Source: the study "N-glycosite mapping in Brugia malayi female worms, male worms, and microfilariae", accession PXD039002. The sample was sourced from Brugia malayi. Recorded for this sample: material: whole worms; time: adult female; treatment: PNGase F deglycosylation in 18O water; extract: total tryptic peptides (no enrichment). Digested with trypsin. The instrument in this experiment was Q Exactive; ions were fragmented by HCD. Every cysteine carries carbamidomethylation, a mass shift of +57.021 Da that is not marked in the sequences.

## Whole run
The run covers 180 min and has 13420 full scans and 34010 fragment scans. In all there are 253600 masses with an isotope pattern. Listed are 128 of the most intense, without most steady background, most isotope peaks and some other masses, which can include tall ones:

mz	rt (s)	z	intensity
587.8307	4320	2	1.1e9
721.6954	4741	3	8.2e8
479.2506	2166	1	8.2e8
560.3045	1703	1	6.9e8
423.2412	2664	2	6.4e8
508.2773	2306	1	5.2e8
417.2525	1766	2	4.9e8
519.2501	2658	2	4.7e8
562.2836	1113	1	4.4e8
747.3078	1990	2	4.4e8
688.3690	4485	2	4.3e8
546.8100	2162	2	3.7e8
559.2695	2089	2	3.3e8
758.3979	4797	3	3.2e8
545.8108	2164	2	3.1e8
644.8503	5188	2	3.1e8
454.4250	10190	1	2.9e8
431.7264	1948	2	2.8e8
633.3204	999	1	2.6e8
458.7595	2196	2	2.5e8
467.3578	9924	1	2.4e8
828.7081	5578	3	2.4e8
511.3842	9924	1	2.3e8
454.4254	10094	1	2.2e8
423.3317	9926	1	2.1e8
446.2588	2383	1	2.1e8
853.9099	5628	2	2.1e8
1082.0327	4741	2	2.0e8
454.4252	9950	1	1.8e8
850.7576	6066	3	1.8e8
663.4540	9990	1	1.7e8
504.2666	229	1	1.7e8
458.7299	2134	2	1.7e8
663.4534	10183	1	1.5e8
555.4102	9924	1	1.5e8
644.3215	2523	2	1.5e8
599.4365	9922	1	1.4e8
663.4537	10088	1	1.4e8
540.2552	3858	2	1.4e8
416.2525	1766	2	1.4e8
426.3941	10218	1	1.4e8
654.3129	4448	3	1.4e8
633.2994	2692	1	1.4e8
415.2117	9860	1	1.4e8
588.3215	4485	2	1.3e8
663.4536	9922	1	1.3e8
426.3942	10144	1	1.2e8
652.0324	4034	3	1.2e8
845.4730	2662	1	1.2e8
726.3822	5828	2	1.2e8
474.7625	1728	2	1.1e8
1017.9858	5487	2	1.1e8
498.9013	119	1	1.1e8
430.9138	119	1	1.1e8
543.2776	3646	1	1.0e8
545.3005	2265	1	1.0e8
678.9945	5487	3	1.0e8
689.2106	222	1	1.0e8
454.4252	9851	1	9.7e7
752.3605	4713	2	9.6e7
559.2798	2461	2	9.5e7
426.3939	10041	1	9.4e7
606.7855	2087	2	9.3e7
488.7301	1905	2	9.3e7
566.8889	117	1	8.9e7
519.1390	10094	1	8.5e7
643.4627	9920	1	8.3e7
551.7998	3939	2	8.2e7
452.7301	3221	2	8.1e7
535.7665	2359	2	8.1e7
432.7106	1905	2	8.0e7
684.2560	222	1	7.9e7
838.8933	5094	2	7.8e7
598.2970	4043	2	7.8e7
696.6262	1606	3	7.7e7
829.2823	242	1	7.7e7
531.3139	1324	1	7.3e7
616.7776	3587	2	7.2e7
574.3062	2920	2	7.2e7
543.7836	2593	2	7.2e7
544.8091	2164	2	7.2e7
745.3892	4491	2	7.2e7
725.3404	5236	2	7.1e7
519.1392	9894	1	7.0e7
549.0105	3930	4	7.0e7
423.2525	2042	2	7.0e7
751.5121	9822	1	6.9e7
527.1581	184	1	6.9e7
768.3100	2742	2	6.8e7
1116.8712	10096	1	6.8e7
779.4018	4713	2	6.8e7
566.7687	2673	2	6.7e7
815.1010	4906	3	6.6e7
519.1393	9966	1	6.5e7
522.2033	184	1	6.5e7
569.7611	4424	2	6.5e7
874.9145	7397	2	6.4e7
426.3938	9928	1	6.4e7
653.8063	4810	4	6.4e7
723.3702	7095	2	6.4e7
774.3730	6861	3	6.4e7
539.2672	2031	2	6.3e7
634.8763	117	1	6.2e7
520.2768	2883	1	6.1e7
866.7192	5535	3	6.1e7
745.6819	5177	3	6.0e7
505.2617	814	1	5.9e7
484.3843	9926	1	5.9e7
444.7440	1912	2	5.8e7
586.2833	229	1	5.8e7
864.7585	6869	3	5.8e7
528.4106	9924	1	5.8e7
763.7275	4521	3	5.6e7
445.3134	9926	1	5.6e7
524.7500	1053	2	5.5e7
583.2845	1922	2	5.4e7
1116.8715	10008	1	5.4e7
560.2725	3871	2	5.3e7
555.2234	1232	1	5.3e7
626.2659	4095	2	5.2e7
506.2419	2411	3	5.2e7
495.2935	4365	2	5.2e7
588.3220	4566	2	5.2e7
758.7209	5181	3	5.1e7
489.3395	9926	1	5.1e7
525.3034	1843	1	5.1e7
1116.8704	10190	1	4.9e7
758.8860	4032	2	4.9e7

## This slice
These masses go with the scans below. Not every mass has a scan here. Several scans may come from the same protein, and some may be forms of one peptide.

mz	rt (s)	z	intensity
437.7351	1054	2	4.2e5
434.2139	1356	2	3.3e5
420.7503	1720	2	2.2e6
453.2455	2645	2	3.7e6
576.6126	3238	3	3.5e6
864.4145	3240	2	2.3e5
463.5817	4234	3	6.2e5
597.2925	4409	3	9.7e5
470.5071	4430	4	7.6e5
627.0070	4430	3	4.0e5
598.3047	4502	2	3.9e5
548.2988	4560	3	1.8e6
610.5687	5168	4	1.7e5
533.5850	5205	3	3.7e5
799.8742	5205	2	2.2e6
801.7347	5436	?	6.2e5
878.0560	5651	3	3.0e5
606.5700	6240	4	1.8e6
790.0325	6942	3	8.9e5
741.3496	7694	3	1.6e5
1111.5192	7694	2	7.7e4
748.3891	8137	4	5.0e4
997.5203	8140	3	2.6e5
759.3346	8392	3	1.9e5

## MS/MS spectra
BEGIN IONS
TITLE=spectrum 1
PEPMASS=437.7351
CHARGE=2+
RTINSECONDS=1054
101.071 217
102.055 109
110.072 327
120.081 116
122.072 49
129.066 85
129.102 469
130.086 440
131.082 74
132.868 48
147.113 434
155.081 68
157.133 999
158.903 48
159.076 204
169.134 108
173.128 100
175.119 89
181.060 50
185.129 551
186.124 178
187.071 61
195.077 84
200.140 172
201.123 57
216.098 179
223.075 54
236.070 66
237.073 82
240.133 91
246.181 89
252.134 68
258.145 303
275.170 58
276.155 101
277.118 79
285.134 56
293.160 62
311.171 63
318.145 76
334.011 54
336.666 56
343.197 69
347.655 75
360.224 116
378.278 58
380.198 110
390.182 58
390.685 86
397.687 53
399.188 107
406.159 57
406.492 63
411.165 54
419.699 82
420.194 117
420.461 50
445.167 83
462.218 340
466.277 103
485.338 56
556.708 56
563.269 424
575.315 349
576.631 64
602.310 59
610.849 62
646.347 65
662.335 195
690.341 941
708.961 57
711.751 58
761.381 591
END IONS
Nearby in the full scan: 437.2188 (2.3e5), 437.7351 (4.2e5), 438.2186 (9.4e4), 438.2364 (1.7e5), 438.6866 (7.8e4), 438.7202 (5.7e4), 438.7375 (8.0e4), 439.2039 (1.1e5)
Fragment ions:
imm(Q) 101.071
y1-H2O 129.102
y1-NH3 130.086
y1 147.113
a2 157.133
internal AD-CO 159.076
b2 185.129
internal AD 187.071
internal SQ 216.098
y2 246.181
y6-H2O^2+ 336.666
y3-NH3 343.197
y3 360.224
internal DSQN 445.167
y5 575.315
y6 690.341
y7 761.381
ID: LADSQNVK
Assignment confidence: 98%
Also possible: n/a
From: Moesin/ezrin/radixin homolog 1 (Bma-frm-1, A0A4E9FQZ8)

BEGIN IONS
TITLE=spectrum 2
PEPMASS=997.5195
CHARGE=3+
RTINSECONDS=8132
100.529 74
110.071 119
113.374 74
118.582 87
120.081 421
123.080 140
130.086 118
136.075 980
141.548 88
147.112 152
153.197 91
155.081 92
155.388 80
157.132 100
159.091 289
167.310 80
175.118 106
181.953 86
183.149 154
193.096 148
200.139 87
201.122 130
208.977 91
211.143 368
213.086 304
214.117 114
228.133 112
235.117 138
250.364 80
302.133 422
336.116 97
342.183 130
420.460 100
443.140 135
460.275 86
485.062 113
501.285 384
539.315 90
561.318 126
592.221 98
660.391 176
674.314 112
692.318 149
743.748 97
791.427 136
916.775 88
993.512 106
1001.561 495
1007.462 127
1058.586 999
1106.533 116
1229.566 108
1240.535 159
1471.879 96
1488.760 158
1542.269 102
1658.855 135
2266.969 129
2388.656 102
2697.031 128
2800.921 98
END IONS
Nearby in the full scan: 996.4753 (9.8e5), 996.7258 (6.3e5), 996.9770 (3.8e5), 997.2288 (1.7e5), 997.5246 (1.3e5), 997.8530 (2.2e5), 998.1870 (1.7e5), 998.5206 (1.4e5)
Fragment ions:
y1-NH3 130.086
imm(Y) 136.075
y1 147.112
internal GP 155.081
internal PL-CO 183.149
a2 193.096
internal NI-CO 200.139
internal VT 201.122
internal PL 211.143
internal VN 214.117
internal NI 228.133
internal TEA 302.133
internal PLM 342.183
y4 460.275
y9^2+ 501.285
y5 561.318
y6 660.391
b7-H2O 674.314
b7 692.318
y7 791.427
y9 1001.561
b10 1007.462
y10 1058.586
b11 1106.533
ID: GYTGEAITDVVNIGIGGSDLGPLMVTEALK
Assignment confidence: 90%
Also possible: n/a
From: Glucose-6-phosphate isomerase (bma-gpi-1, A0A0I9NC48)

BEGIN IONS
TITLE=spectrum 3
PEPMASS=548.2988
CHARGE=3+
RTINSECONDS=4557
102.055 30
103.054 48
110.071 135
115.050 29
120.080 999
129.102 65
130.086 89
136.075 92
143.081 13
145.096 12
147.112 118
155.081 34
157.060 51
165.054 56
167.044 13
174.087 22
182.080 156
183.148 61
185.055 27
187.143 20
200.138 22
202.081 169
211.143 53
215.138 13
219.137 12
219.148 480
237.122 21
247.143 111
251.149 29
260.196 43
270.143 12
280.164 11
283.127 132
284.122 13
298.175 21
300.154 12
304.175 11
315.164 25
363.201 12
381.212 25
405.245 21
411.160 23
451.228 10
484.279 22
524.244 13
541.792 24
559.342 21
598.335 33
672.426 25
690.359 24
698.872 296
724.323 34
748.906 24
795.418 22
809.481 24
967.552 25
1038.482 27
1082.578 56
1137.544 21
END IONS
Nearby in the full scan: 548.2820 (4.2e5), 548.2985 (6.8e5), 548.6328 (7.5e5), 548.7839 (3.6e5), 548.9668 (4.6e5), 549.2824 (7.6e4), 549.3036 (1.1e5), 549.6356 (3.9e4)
Fragment ions:
imm(E) 102.055
imm(H) 110.071
imm(F) 120.080
y1-H2O 129.102
y1-NH3 130.086
y1 147.112
internal SN-CO 174.087
internal SN 202.081
a2 219.148
b2 247.143
internal HL 251.149
y2 260.196
internal AEV 300.154
internal SNI 315.164
y7^2+ 405.245
internal DGTH 411.160
internal HLAE 451.228
y9^2+ 484.279
y10^2+ 541.792
y5 559.342
y11^2+ 598.335
y6 672.426
y13-NH3^2+ 690.359
y13^2+ 698.872
y7 809.481
y9 967.552
y10 1082.578
ID: FVSNIDGTHLAEVLK
Assignment confidence: 99%
Also possible: n/a
From: Glucose-6-phosphate isomerase (bma-gpi-1, A0A0I9NC48)

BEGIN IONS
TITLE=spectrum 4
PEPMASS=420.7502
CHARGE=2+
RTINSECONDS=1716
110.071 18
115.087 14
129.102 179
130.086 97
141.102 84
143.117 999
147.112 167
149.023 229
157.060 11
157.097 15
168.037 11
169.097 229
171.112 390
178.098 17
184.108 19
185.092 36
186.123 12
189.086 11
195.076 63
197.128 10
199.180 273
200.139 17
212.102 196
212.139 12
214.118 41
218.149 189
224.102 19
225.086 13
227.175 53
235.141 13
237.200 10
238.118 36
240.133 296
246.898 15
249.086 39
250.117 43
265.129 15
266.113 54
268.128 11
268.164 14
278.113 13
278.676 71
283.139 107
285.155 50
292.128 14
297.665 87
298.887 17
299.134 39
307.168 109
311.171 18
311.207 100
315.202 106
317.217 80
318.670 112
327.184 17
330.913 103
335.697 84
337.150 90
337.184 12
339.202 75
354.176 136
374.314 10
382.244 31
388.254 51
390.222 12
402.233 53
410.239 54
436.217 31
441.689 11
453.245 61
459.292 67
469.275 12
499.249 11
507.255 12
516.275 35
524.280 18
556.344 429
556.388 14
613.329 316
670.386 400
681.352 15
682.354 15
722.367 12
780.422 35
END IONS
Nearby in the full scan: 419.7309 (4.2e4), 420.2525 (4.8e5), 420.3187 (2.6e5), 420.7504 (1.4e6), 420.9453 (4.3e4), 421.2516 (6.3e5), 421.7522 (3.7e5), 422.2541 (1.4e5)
Fragment ions:
y1-H2O 129.102
y1-NH3 130.086
internal PA-CO 141.102
a2 143.117
y1 147.112
internal PA 169.097
b2 171.112
internal NP-CO 184.108
internal VN-CO 186.123
y2-H2O 200.139
internal NP 212.102
internal VN 214.118
y2 218.149
internal PAA 240.133
b3-NH3 268.128
y6^2+ 278.676
internal NPA 283.139
b3 285.155
internal VNP 311.171
y3 317.217
y7-NH3^2+ 327.184
y7^2+ 335.697
internal PAAV 339.202
internal NPAA 354.176
y4 388.254
internal PAAVA 410.239
b5-NH3 436.217
b5 453.245
y5 459.292
b6-NH3 507.255
b6 524.280
y6 556.344
y7 670.386
ID: AVNPAAVAK
Assignment confidence: 99%
Also possible: n/a
From: Glucose-6-phosphate isomerase (bma-gpi-1, A0A0I9NC48)

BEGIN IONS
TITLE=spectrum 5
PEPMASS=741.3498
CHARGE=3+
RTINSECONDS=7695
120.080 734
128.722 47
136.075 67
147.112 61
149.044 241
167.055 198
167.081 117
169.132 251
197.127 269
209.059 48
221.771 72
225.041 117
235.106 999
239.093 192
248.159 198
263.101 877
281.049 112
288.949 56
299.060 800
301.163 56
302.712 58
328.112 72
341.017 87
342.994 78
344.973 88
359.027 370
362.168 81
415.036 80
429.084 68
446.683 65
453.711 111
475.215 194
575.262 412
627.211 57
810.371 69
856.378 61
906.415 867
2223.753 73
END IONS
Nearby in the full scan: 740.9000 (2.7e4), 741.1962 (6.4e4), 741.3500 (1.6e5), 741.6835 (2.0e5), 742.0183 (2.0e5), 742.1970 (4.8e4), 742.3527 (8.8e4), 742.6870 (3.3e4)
Fragment ions:
imm(F) 120.080
imm(Y) 136.075
y1 147.112
internal VP-CO 169.132
internal VP 197.127
a2 235.106
y2 248.159
b2 263.101
internal PDD 328.112
b3 362.168
y8^2+ 453.711
internal PVYD 475.215
y5 575.262
y8 906.415
ID: DFVPVYDFSFVPSFPDDTK
Assignment confidence: 90%
Also possible: n/a
From: Moesin/ezrin/radixin homolog 1 (Bma-frm-1, A0A4E9FQZ8)

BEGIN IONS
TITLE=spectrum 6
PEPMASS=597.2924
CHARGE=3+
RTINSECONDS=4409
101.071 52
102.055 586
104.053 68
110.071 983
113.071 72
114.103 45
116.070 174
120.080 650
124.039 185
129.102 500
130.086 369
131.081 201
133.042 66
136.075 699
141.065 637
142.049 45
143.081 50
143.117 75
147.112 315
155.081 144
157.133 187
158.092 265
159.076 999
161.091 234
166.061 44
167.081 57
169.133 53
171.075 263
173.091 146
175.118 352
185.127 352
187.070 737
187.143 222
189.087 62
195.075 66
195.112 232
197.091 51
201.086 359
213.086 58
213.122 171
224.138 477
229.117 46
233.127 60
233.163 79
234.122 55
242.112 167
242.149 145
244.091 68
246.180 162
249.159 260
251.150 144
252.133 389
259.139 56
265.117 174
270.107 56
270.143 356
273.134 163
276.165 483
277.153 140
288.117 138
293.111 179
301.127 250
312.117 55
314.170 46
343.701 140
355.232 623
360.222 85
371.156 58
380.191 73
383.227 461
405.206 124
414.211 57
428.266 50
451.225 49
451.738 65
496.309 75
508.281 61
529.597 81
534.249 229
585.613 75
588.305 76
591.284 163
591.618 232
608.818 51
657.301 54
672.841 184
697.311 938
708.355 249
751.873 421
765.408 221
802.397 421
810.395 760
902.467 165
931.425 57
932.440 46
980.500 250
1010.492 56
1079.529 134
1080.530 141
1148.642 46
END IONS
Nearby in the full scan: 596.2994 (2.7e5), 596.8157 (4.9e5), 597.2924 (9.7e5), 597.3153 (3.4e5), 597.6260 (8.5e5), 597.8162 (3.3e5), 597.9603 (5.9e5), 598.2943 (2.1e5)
Fragment ions:
imm(E) 102.055
imm(H) 110.071
y1-H2O 129.102
y1-NH3 130.086
imm(Y) 136.075
y1 147.112
a2 159.076
b2 187.070
y2 246.180
b3-H2O 270.107
b3 288.117
internal AEL 314.170
y3 360.222
internal ELH 380.191
internal LHY 414.211
internal AELH 451.225
y7^2+ 451.738
y8^2+ 508.281
prec-H2O^3+ 591.284
prec-NH3^3+ 591.618
y11^2+ 672.841
y12^2+ 708.355
y13^2+ 751.873
y6 765.408
y14^2+ 802.397
y7 902.467
ID: GETSAEAELHYLENVK
Assignment confidence: 99%
Also possible: n/a
From: Moesin/ezrin/radixin homolog 1 (Bma-frm-1, A0A4E9FQZ8)

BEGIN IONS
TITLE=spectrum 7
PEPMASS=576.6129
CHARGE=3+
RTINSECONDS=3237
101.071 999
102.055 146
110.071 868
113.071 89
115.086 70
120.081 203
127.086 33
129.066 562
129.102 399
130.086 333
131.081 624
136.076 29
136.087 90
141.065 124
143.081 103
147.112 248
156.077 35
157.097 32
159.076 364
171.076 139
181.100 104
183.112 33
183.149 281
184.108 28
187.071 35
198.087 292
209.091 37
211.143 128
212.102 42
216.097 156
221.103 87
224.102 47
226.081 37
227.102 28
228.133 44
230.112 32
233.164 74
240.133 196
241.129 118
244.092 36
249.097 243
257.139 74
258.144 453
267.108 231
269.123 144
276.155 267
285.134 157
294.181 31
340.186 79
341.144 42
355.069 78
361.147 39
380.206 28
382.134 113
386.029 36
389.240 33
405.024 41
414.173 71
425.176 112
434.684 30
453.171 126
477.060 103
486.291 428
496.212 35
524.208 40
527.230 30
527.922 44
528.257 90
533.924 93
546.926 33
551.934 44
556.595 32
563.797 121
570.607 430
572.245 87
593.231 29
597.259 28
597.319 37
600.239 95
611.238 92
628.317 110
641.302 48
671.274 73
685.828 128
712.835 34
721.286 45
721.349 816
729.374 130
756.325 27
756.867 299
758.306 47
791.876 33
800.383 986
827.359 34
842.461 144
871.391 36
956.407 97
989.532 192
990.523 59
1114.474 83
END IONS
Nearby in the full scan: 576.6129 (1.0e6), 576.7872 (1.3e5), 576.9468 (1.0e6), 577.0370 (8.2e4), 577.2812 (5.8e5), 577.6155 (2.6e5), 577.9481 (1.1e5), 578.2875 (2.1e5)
Fragment ions:
a2 101.071
imm(E) 102.055
imm(H) 110.071
internal AA-CO 115.086
imm(F) 120.081
b2 129.066
y1-H2O 129.102
y1-NH3 130.086
internal AS-CO 131.081
internal AS-H2O 141.065
internal AA 143.081
y1 147.112
internal AS 159.076
internal PI-CO 183.149
internal AD 187.071
b3-H2O 198.087
internal EP-H2O 209.091
internal PI 211.143
internal ASA-H2O 212.102
b3 216.097
internal NE-H2O 226.081
internal EP 227.102
internal LN 228.133
internal ASA 230.112
internal NE 244.092
internal EH-H2O 249.097
internal HF-CO 257.139
y2-H2O 258.144
internal EH 267.108
b4-H2O 269.123
y2 276.155
internal HF 285.134
internal EPI 340.186
internal NEP 341.144
b8-H2O^2+ 361.147
internal DEH 382.134
y3 389.240
internal EHF 414.173
b9-H2O^2+ 434.684
internal ADEH 453.171
y4 486.291
y14^3+ 533.924
y9^2+ 563.797
prec-H2O^3+ 570.607
y5-H2O 597.319
y10^2+ 628.317
y11^2+ 685.828
y12-NH3^2+ 712.835
b8-H2O 721.286
y12^2+ 721.349
y6 729.374
y13^2+ 756.867
y14-NH3^2+ 791.876
y14^2+ 800.383
y7 842.461
y8 989.532
ID: GASAADEHFLNEPIEK
Assignment confidence: 99%
Also possible: n/a
From: Glucose-6-phosphate isomerase (bma-gpi-1, A0A0I9NC48)

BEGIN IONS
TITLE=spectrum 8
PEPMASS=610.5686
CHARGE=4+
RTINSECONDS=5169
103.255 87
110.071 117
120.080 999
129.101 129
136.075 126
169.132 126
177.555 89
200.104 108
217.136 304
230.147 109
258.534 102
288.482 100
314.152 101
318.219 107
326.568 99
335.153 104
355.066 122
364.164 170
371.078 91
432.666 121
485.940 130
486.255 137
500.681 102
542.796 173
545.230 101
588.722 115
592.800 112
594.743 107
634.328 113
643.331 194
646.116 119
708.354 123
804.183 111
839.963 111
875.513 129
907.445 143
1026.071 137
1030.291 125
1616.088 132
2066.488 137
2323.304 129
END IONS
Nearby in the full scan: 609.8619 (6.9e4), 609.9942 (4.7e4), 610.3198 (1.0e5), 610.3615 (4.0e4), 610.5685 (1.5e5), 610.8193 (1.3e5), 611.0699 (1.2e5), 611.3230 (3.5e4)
Fragment ions:
imm(H) 110.071
imm(F) 120.080
y1-H2O 129.101
y2-CH4SO 230.147
b6-H2O^2+ 364.164
b8^2+ 486.255
b9^2+ 542.796
y11^2+ 634.328
b11^2+ 643.331
y6 708.354
y8 907.445
ID: QNLHHDILLSNFVAQTEALM[Oxidation]K picked at isotope +1
Assignment confidence: 90%
Also possible: n/a
From: Glucose-6-phosphate isomerase (bma-gpi-1, A0A0I9NC48)

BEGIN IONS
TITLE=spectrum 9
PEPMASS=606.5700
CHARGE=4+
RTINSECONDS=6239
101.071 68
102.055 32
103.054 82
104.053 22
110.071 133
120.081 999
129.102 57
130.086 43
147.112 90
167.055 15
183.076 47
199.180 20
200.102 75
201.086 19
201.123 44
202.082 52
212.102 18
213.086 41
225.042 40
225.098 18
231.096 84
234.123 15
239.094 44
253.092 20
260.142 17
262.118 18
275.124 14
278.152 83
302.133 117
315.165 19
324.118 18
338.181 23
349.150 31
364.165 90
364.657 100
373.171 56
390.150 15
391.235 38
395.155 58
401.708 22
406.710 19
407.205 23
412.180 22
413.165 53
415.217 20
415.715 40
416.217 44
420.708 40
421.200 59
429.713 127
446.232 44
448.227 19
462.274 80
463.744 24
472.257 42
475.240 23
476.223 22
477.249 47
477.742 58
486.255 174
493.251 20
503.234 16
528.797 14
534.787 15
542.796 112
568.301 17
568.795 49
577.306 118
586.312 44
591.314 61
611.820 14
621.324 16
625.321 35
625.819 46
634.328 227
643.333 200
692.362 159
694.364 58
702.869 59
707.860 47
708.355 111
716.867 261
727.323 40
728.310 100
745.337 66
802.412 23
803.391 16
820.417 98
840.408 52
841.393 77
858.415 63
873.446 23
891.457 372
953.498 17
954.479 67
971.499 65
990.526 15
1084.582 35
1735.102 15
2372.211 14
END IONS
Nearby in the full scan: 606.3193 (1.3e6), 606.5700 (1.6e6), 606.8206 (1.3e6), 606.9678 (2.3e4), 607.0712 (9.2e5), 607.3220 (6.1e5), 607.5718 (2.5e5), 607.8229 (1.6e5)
Fragment ions:
a1 101.071
imm(E) 102.055
imm(M) 104.053
imm(H) 110.071
imm(F) 120.081
y1-H2O 129.102
y1-NH3 130.086
y1 147.112
internal EA-H2O 183.076
internal AQ 200.102
internal EA 201.086
internal LS 201.123
internal SN 202.082
internal TE-H2O 213.086
b2-H2O 225.098
internal TE 231.096
internal NF-CO 234.123
internal HD 253.092
y2-H2O 260.142
internal NF 262.118
internal HH 275.124
y2 278.152
internal TEA 302.133
internal LSN 315.165
b3-H2O 338.181
internal SNF 349.150
b6-H2O^2+ 364.165
b6-NH3^2+ 364.657
b6^2+ 373.171
internal HHD 390.150
y3 391.235
y7-H2O^2+ 401.708
internal TEAL 415.217
b7-H2O^2+ 420.708
b7-NH3^2+ 421.200
b7^2+ 429.713
y8^2+ 446.232
y4 462.274
b4-H2O 475.240
b4-NH3 476.223
b8-H2O^2+ 477.249
b8-NH3^2+ 477.742
b8^2+ 486.255
b4 493.251
internal LHHD 503.234
b9^2+ 542.796
b10-H2O^2+ 577.306
b10^2+ 586.312
y5 591.314
b11-H2O^2+ 634.328
b11^2+ 643.333
y6 692.362
b12-H2O^2+ 707.860
b12-NH3^2+ 708.355
b12^2+ 716.867
b6-H2O 727.323
b6-NH3 728.310
b6 745.337
y7-H2O 802.412
y7-NH3 803.391
y7 820.417
b7-H2O 840.408
b7-NH3 841.393
b7 858.415
y8-H2O 873.446
y8 891.457
b8-H2O 953.498
b8-NH3 954.479
b8 971.499
y9 990.526
b9 1084.582
ID: QNLHHDILLSNFVAQTEALMK picked at isotope +1
Assignment confidence: 99%
Also possible: n/a
From: Glucose-6-phosphate isomerase (bma-gpi-1, A0A0I9NC48)

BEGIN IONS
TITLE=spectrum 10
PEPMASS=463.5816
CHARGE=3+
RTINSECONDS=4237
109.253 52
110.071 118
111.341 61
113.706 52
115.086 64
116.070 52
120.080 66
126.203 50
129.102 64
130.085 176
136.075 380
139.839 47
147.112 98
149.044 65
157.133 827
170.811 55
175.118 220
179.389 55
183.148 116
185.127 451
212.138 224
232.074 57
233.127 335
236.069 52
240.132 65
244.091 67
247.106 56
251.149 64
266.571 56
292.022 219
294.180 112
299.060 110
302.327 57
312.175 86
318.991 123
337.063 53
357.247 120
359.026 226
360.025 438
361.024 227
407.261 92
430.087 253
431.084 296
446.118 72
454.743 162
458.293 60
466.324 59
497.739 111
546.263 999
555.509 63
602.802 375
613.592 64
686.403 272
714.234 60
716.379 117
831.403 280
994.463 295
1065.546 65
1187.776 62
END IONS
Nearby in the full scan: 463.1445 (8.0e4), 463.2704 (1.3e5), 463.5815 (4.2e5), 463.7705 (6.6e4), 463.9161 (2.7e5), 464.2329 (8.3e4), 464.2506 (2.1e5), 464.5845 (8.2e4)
Fragment ions:
imm(H) 110.071
imm(Y) 136.075
a2 157.133
y1 175.118
b2 185.127
internal DQ 244.091
internal LH 251.149
y2 312.175
y7^2+ 497.739
y8^2+ 546.263
y9^2+ 602.802
y5 716.379
y6 831.403
y7 994.463
ID: ALLPYDQYLHR
Assignment confidence: 99%
Also possible: n/a
From: Glucose-6-phosphate isomerase (bma-gpi-1, A0A0I9NC48)

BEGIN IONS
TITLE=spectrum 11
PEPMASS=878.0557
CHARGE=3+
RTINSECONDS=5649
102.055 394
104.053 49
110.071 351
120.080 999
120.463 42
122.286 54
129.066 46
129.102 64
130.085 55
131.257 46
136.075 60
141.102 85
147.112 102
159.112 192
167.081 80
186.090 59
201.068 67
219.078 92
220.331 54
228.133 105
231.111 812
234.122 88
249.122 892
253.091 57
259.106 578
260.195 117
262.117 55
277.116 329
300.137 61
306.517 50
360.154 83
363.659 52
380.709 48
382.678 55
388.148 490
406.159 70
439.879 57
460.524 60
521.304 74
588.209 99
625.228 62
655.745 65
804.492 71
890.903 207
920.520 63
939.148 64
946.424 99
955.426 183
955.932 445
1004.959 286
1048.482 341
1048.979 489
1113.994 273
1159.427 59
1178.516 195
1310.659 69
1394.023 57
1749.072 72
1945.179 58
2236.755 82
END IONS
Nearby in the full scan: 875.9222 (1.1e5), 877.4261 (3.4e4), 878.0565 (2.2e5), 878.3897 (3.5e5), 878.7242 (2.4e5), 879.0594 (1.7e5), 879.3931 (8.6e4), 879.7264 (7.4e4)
Fragment ions:
a1 102.055
imm(M) 104.053
imm(H) 110.071
imm(F) 120.080
y1-H2O 129.102
y1-NH3 130.085
y1 147.112
internal MS-H2O 201.068
internal MS 219.078
internal IN 228.133
internal NF-CO 234.122
a2 249.122
internal HD 253.091
b2-H2O 259.106
y2 260.195
internal NF 262.117
b2 277.116
b3-H2O 388.148
b3 406.159
y4 521.304
y7 804.492
y16^2+ 890.903
y17-H2O^2+ 946.424
y17^2+ 955.426
y18^2+ 1004.959
y19^2+ 1048.482
y19^2+ iso1 1048.979
y20^2+ 1113.994
y21^2+ 1178.516
ID: EFEMSVECSSHDSSTN[Deamidated]GIINFIK
Assignment confidence: 80%
Also possible: something unlisted, probability 20%
From: Glucose-6-phosphate isomerase (bma-gpi-1, A0A0I9NC48), if the peptide is right

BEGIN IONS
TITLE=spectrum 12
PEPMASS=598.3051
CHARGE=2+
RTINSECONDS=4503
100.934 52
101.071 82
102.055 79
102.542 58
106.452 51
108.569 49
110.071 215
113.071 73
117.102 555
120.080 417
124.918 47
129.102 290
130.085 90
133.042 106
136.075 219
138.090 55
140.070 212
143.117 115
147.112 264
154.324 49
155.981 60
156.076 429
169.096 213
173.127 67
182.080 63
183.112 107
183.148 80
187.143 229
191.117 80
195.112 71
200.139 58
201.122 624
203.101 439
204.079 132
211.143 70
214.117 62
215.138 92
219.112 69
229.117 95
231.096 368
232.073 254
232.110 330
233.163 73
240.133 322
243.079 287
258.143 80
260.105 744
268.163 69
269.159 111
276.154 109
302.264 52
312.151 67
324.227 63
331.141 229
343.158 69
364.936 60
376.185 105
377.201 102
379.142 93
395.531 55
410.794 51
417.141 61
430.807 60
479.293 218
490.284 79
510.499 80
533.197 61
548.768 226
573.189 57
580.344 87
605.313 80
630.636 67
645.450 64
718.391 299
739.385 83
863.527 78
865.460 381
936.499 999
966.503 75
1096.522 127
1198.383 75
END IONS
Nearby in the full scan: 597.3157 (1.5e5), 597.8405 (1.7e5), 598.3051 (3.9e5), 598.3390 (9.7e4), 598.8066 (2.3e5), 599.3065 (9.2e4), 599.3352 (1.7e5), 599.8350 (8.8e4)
Fragment ions:
imm(E) 102.055
imm(F) 120.080
y1-H2O 129.102
y1-NH3 130.085
imm(C(cam)) 133.042
y1 147.112
a2 232.110
y2-H2O 258.143
b2 260.105
y2 276.154
b3 331.141
internal FLD 376.185
y3 377.201
internal CAF 379.142
y4 490.284
y9^2+ 548.768
y5 605.313
y6 718.391
y7 865.460
y8 936.499
y9 1096.522
ID: VCAFLDLTEK
Assignment confidence: 99%
Also possible: n/a
From: Moesin/ezrin/radixin homolog 1 (Bma-frm-1, A0A4E9FQZ8)

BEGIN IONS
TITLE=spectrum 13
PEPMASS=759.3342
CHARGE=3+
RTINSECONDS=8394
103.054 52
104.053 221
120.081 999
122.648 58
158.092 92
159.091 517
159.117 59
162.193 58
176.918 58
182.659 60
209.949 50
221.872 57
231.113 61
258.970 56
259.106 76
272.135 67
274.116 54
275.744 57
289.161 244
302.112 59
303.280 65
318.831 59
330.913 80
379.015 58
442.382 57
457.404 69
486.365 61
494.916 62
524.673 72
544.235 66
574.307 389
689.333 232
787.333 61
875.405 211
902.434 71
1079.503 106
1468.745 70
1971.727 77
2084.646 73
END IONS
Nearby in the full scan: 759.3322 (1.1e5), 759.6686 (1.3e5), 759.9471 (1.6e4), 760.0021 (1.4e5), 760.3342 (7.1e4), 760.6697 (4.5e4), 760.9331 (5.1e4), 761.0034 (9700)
Fragment ions:
imm(M) 104.053
imm(F) 120.081
y1-NH3 158.092
imm(W) 159.091
b2-H2O 259.106
y3-NH3 272.135
internal WD-CO 274.116
y3 289.161
internal WD 302.112
b5-H2O 544.235
y5 574.307
y6 689.333
y7 875.405
y9 1079.503
ID: EFGIDENNMFGFWDWVGGR
Assignment confidence: 90%
Also possible: n/a
From: Glucose-6-phosphate isomerase (bma-gpi-1, A0A0I9NC48)

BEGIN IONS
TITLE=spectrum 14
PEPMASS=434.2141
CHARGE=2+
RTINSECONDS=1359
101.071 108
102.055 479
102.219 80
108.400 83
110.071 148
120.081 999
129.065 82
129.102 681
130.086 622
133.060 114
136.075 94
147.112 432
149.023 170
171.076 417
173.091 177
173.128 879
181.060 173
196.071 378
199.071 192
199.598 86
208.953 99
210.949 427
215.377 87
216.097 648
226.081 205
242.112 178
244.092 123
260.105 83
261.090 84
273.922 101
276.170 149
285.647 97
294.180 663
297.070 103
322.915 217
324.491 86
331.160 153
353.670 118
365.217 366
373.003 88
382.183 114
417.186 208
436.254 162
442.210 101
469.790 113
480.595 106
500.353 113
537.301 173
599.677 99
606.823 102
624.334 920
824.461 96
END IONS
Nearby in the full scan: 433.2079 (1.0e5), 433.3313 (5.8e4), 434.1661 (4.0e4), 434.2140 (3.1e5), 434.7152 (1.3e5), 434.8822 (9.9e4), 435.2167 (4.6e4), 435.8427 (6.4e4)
Fragment ions:
imm(E) 102.055
imm(F) 120.081
y1-H2O 129.102
y1-NH3 130.086
y1 147.112
internal TA 173.091
a2 216.097
b2-H2O 226.081
b2 244.092
y2-H2O 276.170
y2 294.180
internal STAA 331.160
y3 365.217
y4 436.254
y5 537.301
y6 624.334
ID: NESTAAFK
Assignment confidence: 99%
Also possible: n/a
From: Moesin/ezrin/radixin homolog 1 (Bma-frm-1, A0A4E9FQZ8)

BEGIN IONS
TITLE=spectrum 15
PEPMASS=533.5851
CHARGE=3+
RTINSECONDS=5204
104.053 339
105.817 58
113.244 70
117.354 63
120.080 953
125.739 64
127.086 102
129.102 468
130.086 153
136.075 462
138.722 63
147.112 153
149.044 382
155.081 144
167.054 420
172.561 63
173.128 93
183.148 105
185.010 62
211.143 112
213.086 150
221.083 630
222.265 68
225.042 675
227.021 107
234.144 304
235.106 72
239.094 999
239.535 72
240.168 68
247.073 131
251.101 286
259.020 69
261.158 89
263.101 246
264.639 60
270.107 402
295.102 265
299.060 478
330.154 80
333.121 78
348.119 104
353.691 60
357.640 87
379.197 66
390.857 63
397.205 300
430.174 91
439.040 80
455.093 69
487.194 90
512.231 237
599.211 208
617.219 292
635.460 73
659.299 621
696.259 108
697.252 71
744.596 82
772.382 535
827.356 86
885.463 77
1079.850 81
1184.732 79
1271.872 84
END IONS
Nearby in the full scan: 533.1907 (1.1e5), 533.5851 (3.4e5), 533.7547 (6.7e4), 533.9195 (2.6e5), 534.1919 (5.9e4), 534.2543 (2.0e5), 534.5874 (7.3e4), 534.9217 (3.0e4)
Fragment ions:
imm(M) 104.053
imm(F) 120.080
y1-H2O 129.102
y1-NH3 130.086
imm(Y) 136.075
y1 147.112
y2 234.144
b2 247.073
internal PDG 270.107
y5^2+ 330.154
b3 348.119
y3-H2O 379.197
y3 397.205
y4 512.231
b6-H2O 599.211
b6 617.219
y5 659.299
b7-H2O 696.259
y6 772.382
b8 827.356
y7 885.463
ID: MDTPDGPILFDYSK
Assignment confidence: 99%
Also possible: n/a
From: Glucose-6-phosphate isomerase (bma-gpi-1, A0A0I9NC48)

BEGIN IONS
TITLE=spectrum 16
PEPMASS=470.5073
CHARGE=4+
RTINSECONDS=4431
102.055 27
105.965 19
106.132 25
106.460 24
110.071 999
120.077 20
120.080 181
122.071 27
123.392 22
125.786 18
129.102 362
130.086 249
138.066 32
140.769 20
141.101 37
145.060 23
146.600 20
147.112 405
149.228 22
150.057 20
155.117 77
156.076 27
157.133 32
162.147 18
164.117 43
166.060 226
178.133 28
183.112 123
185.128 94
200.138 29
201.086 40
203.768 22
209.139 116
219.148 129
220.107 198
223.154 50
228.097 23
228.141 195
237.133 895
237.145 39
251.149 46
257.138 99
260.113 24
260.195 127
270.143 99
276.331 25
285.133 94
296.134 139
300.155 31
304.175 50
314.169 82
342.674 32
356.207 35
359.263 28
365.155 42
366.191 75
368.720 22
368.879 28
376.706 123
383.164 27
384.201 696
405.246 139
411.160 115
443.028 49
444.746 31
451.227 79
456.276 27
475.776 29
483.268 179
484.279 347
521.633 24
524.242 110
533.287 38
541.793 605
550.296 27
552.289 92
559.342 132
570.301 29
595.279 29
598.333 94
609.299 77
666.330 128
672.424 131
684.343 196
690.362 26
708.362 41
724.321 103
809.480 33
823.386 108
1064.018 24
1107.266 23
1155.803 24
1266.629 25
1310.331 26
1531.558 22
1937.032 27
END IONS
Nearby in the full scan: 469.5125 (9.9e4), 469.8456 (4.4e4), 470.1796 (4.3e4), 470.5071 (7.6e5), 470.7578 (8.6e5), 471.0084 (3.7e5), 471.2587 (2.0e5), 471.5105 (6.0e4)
Relative to scan 3, the neutral mass is about 236.13 Da heavier. Recurring here: that scan's y2, y5, y6, y7, y7^2+, y9^2+, y10^2+ and y11^2+. Shifted by that mass: scan 3's b2 to 483.268 (b4 here).
Fragment ions:
imm(E) 102.055
imm(H) 110.071
imm(F) 120.080
y1-H2O 129.102
y1-NH3 130.086
y1 147.112
internal LA-CO 157.133
internal LA 185.128
internal AE 201.086
a2 209.139
internal HL-CO 223.154
b2 237.133
internal HL 251.149
internal HF-CO 257.138
y2 260.195
internal HF 285.133
internal GTH 296.134
internal AEV 300.155
internal LAE 314.169
b6^2+ 342.674
a3 356.207
y3 359.263
b3-H2O 366.191
b3 384.201
y7^2+ 405.246
internal DGTH 411.160
internal HLAE 451.227
b4 483.268
y9^2+ 484.279
y10^2+ 541.793
b5-H2O 552.289
y5 559.342
b5 570.301
y11^2+ 598.333
b6-H2O 666.330
y6 672.424
b6 684.343
y13-NH3^2+ 690.362
y7 809.480
ID: VHFVSNIDGTHLAEVLK
Assignment confidence: 99%
Also possible: n/a
From: Glucose-6-phosphate isomerase (bma-gpi-1, A0A0I9NC48)

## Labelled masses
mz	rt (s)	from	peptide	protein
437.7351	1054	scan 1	LADSQNVK	Bma-frm-1
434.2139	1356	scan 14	NESTAAFK	Bma-frm-1
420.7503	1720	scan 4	AVNPAAVAK	bma-gpi-1
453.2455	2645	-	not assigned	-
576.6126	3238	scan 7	GASAADEHFLNEPIEK	bma-gpi-1
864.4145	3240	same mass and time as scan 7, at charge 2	GASAADEHFLNEPIEK	bma-gpi-1
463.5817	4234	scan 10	ALLPYDQYLHR	bma-gpi-1
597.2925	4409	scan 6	GETSAEAELHYLENVK	Bma-frm-1
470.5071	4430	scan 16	VHFVSNIDGTHLAEVLK	bma-gpi-1
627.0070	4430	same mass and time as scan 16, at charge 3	VHFVSNIDGTHLAEVLK	bma-gpi-1
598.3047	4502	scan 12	VCAFLDLTEK	Bma-frm-1
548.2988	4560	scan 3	FVSNIDGTHLAEVLK	bma-gpi-1
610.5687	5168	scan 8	QNLHHDILLSNFVAQTEALM[Oxidation]K picked at isotope +1	bma-gpi-1
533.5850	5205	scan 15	MDTPDGPILFDYSK	bma-gpi-1
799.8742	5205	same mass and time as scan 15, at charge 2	MDTPDGPILFDYSK	bma-gpi-1
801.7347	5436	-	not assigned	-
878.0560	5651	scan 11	EFEMSVECSSHDSSTN[Deamidated]GIINFIK (uncertain)	bma-gpi-1, if the peptide is right
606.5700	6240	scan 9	QNLHHDILLSNFVAQTEALMK picked at isotope +1	bma-gpi-1
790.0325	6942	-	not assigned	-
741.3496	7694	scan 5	DFVPVYDFSFVPSFPDDTK	Bma-frm-1
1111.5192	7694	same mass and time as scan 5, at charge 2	DFVPVYDFSFVPSFPDDTK	Bma-frm-1
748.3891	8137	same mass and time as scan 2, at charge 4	GYTGEAITDVVNIGIGGSDLGPLMVTEALK	bma-gpi-1
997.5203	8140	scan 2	GYTGEAITDVVNIGIGGSDLGPLMVTEALK	bma-gpi-1
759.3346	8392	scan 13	EFGIDENNMFGFWDWVGGR	bma-gpi-1

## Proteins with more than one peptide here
- Scans 1, 5, 6, 12 and 14: 5 peptides of Moesin/ezrin/radixin homolog 1 (Bma-frm-1, A0A4E9FQZ8). These scans cover residues 49-58, 186-201, 269-276, 961-968 and 1854-1872 of its 2312 residues.
- Scans 2, 3, 4, 7, 8, 9, 10, 13, 15 and 16: 9 peptides of Glucose-6-phosphate isomerase (bma-gpi-1, A0A0I9NC48). These scans cover residues 415-428, 514-543, 551-567, 603-611, 625-643, 669-684, 707-717 and 788-808 of its 927 residues. Scan 11 may belong here too.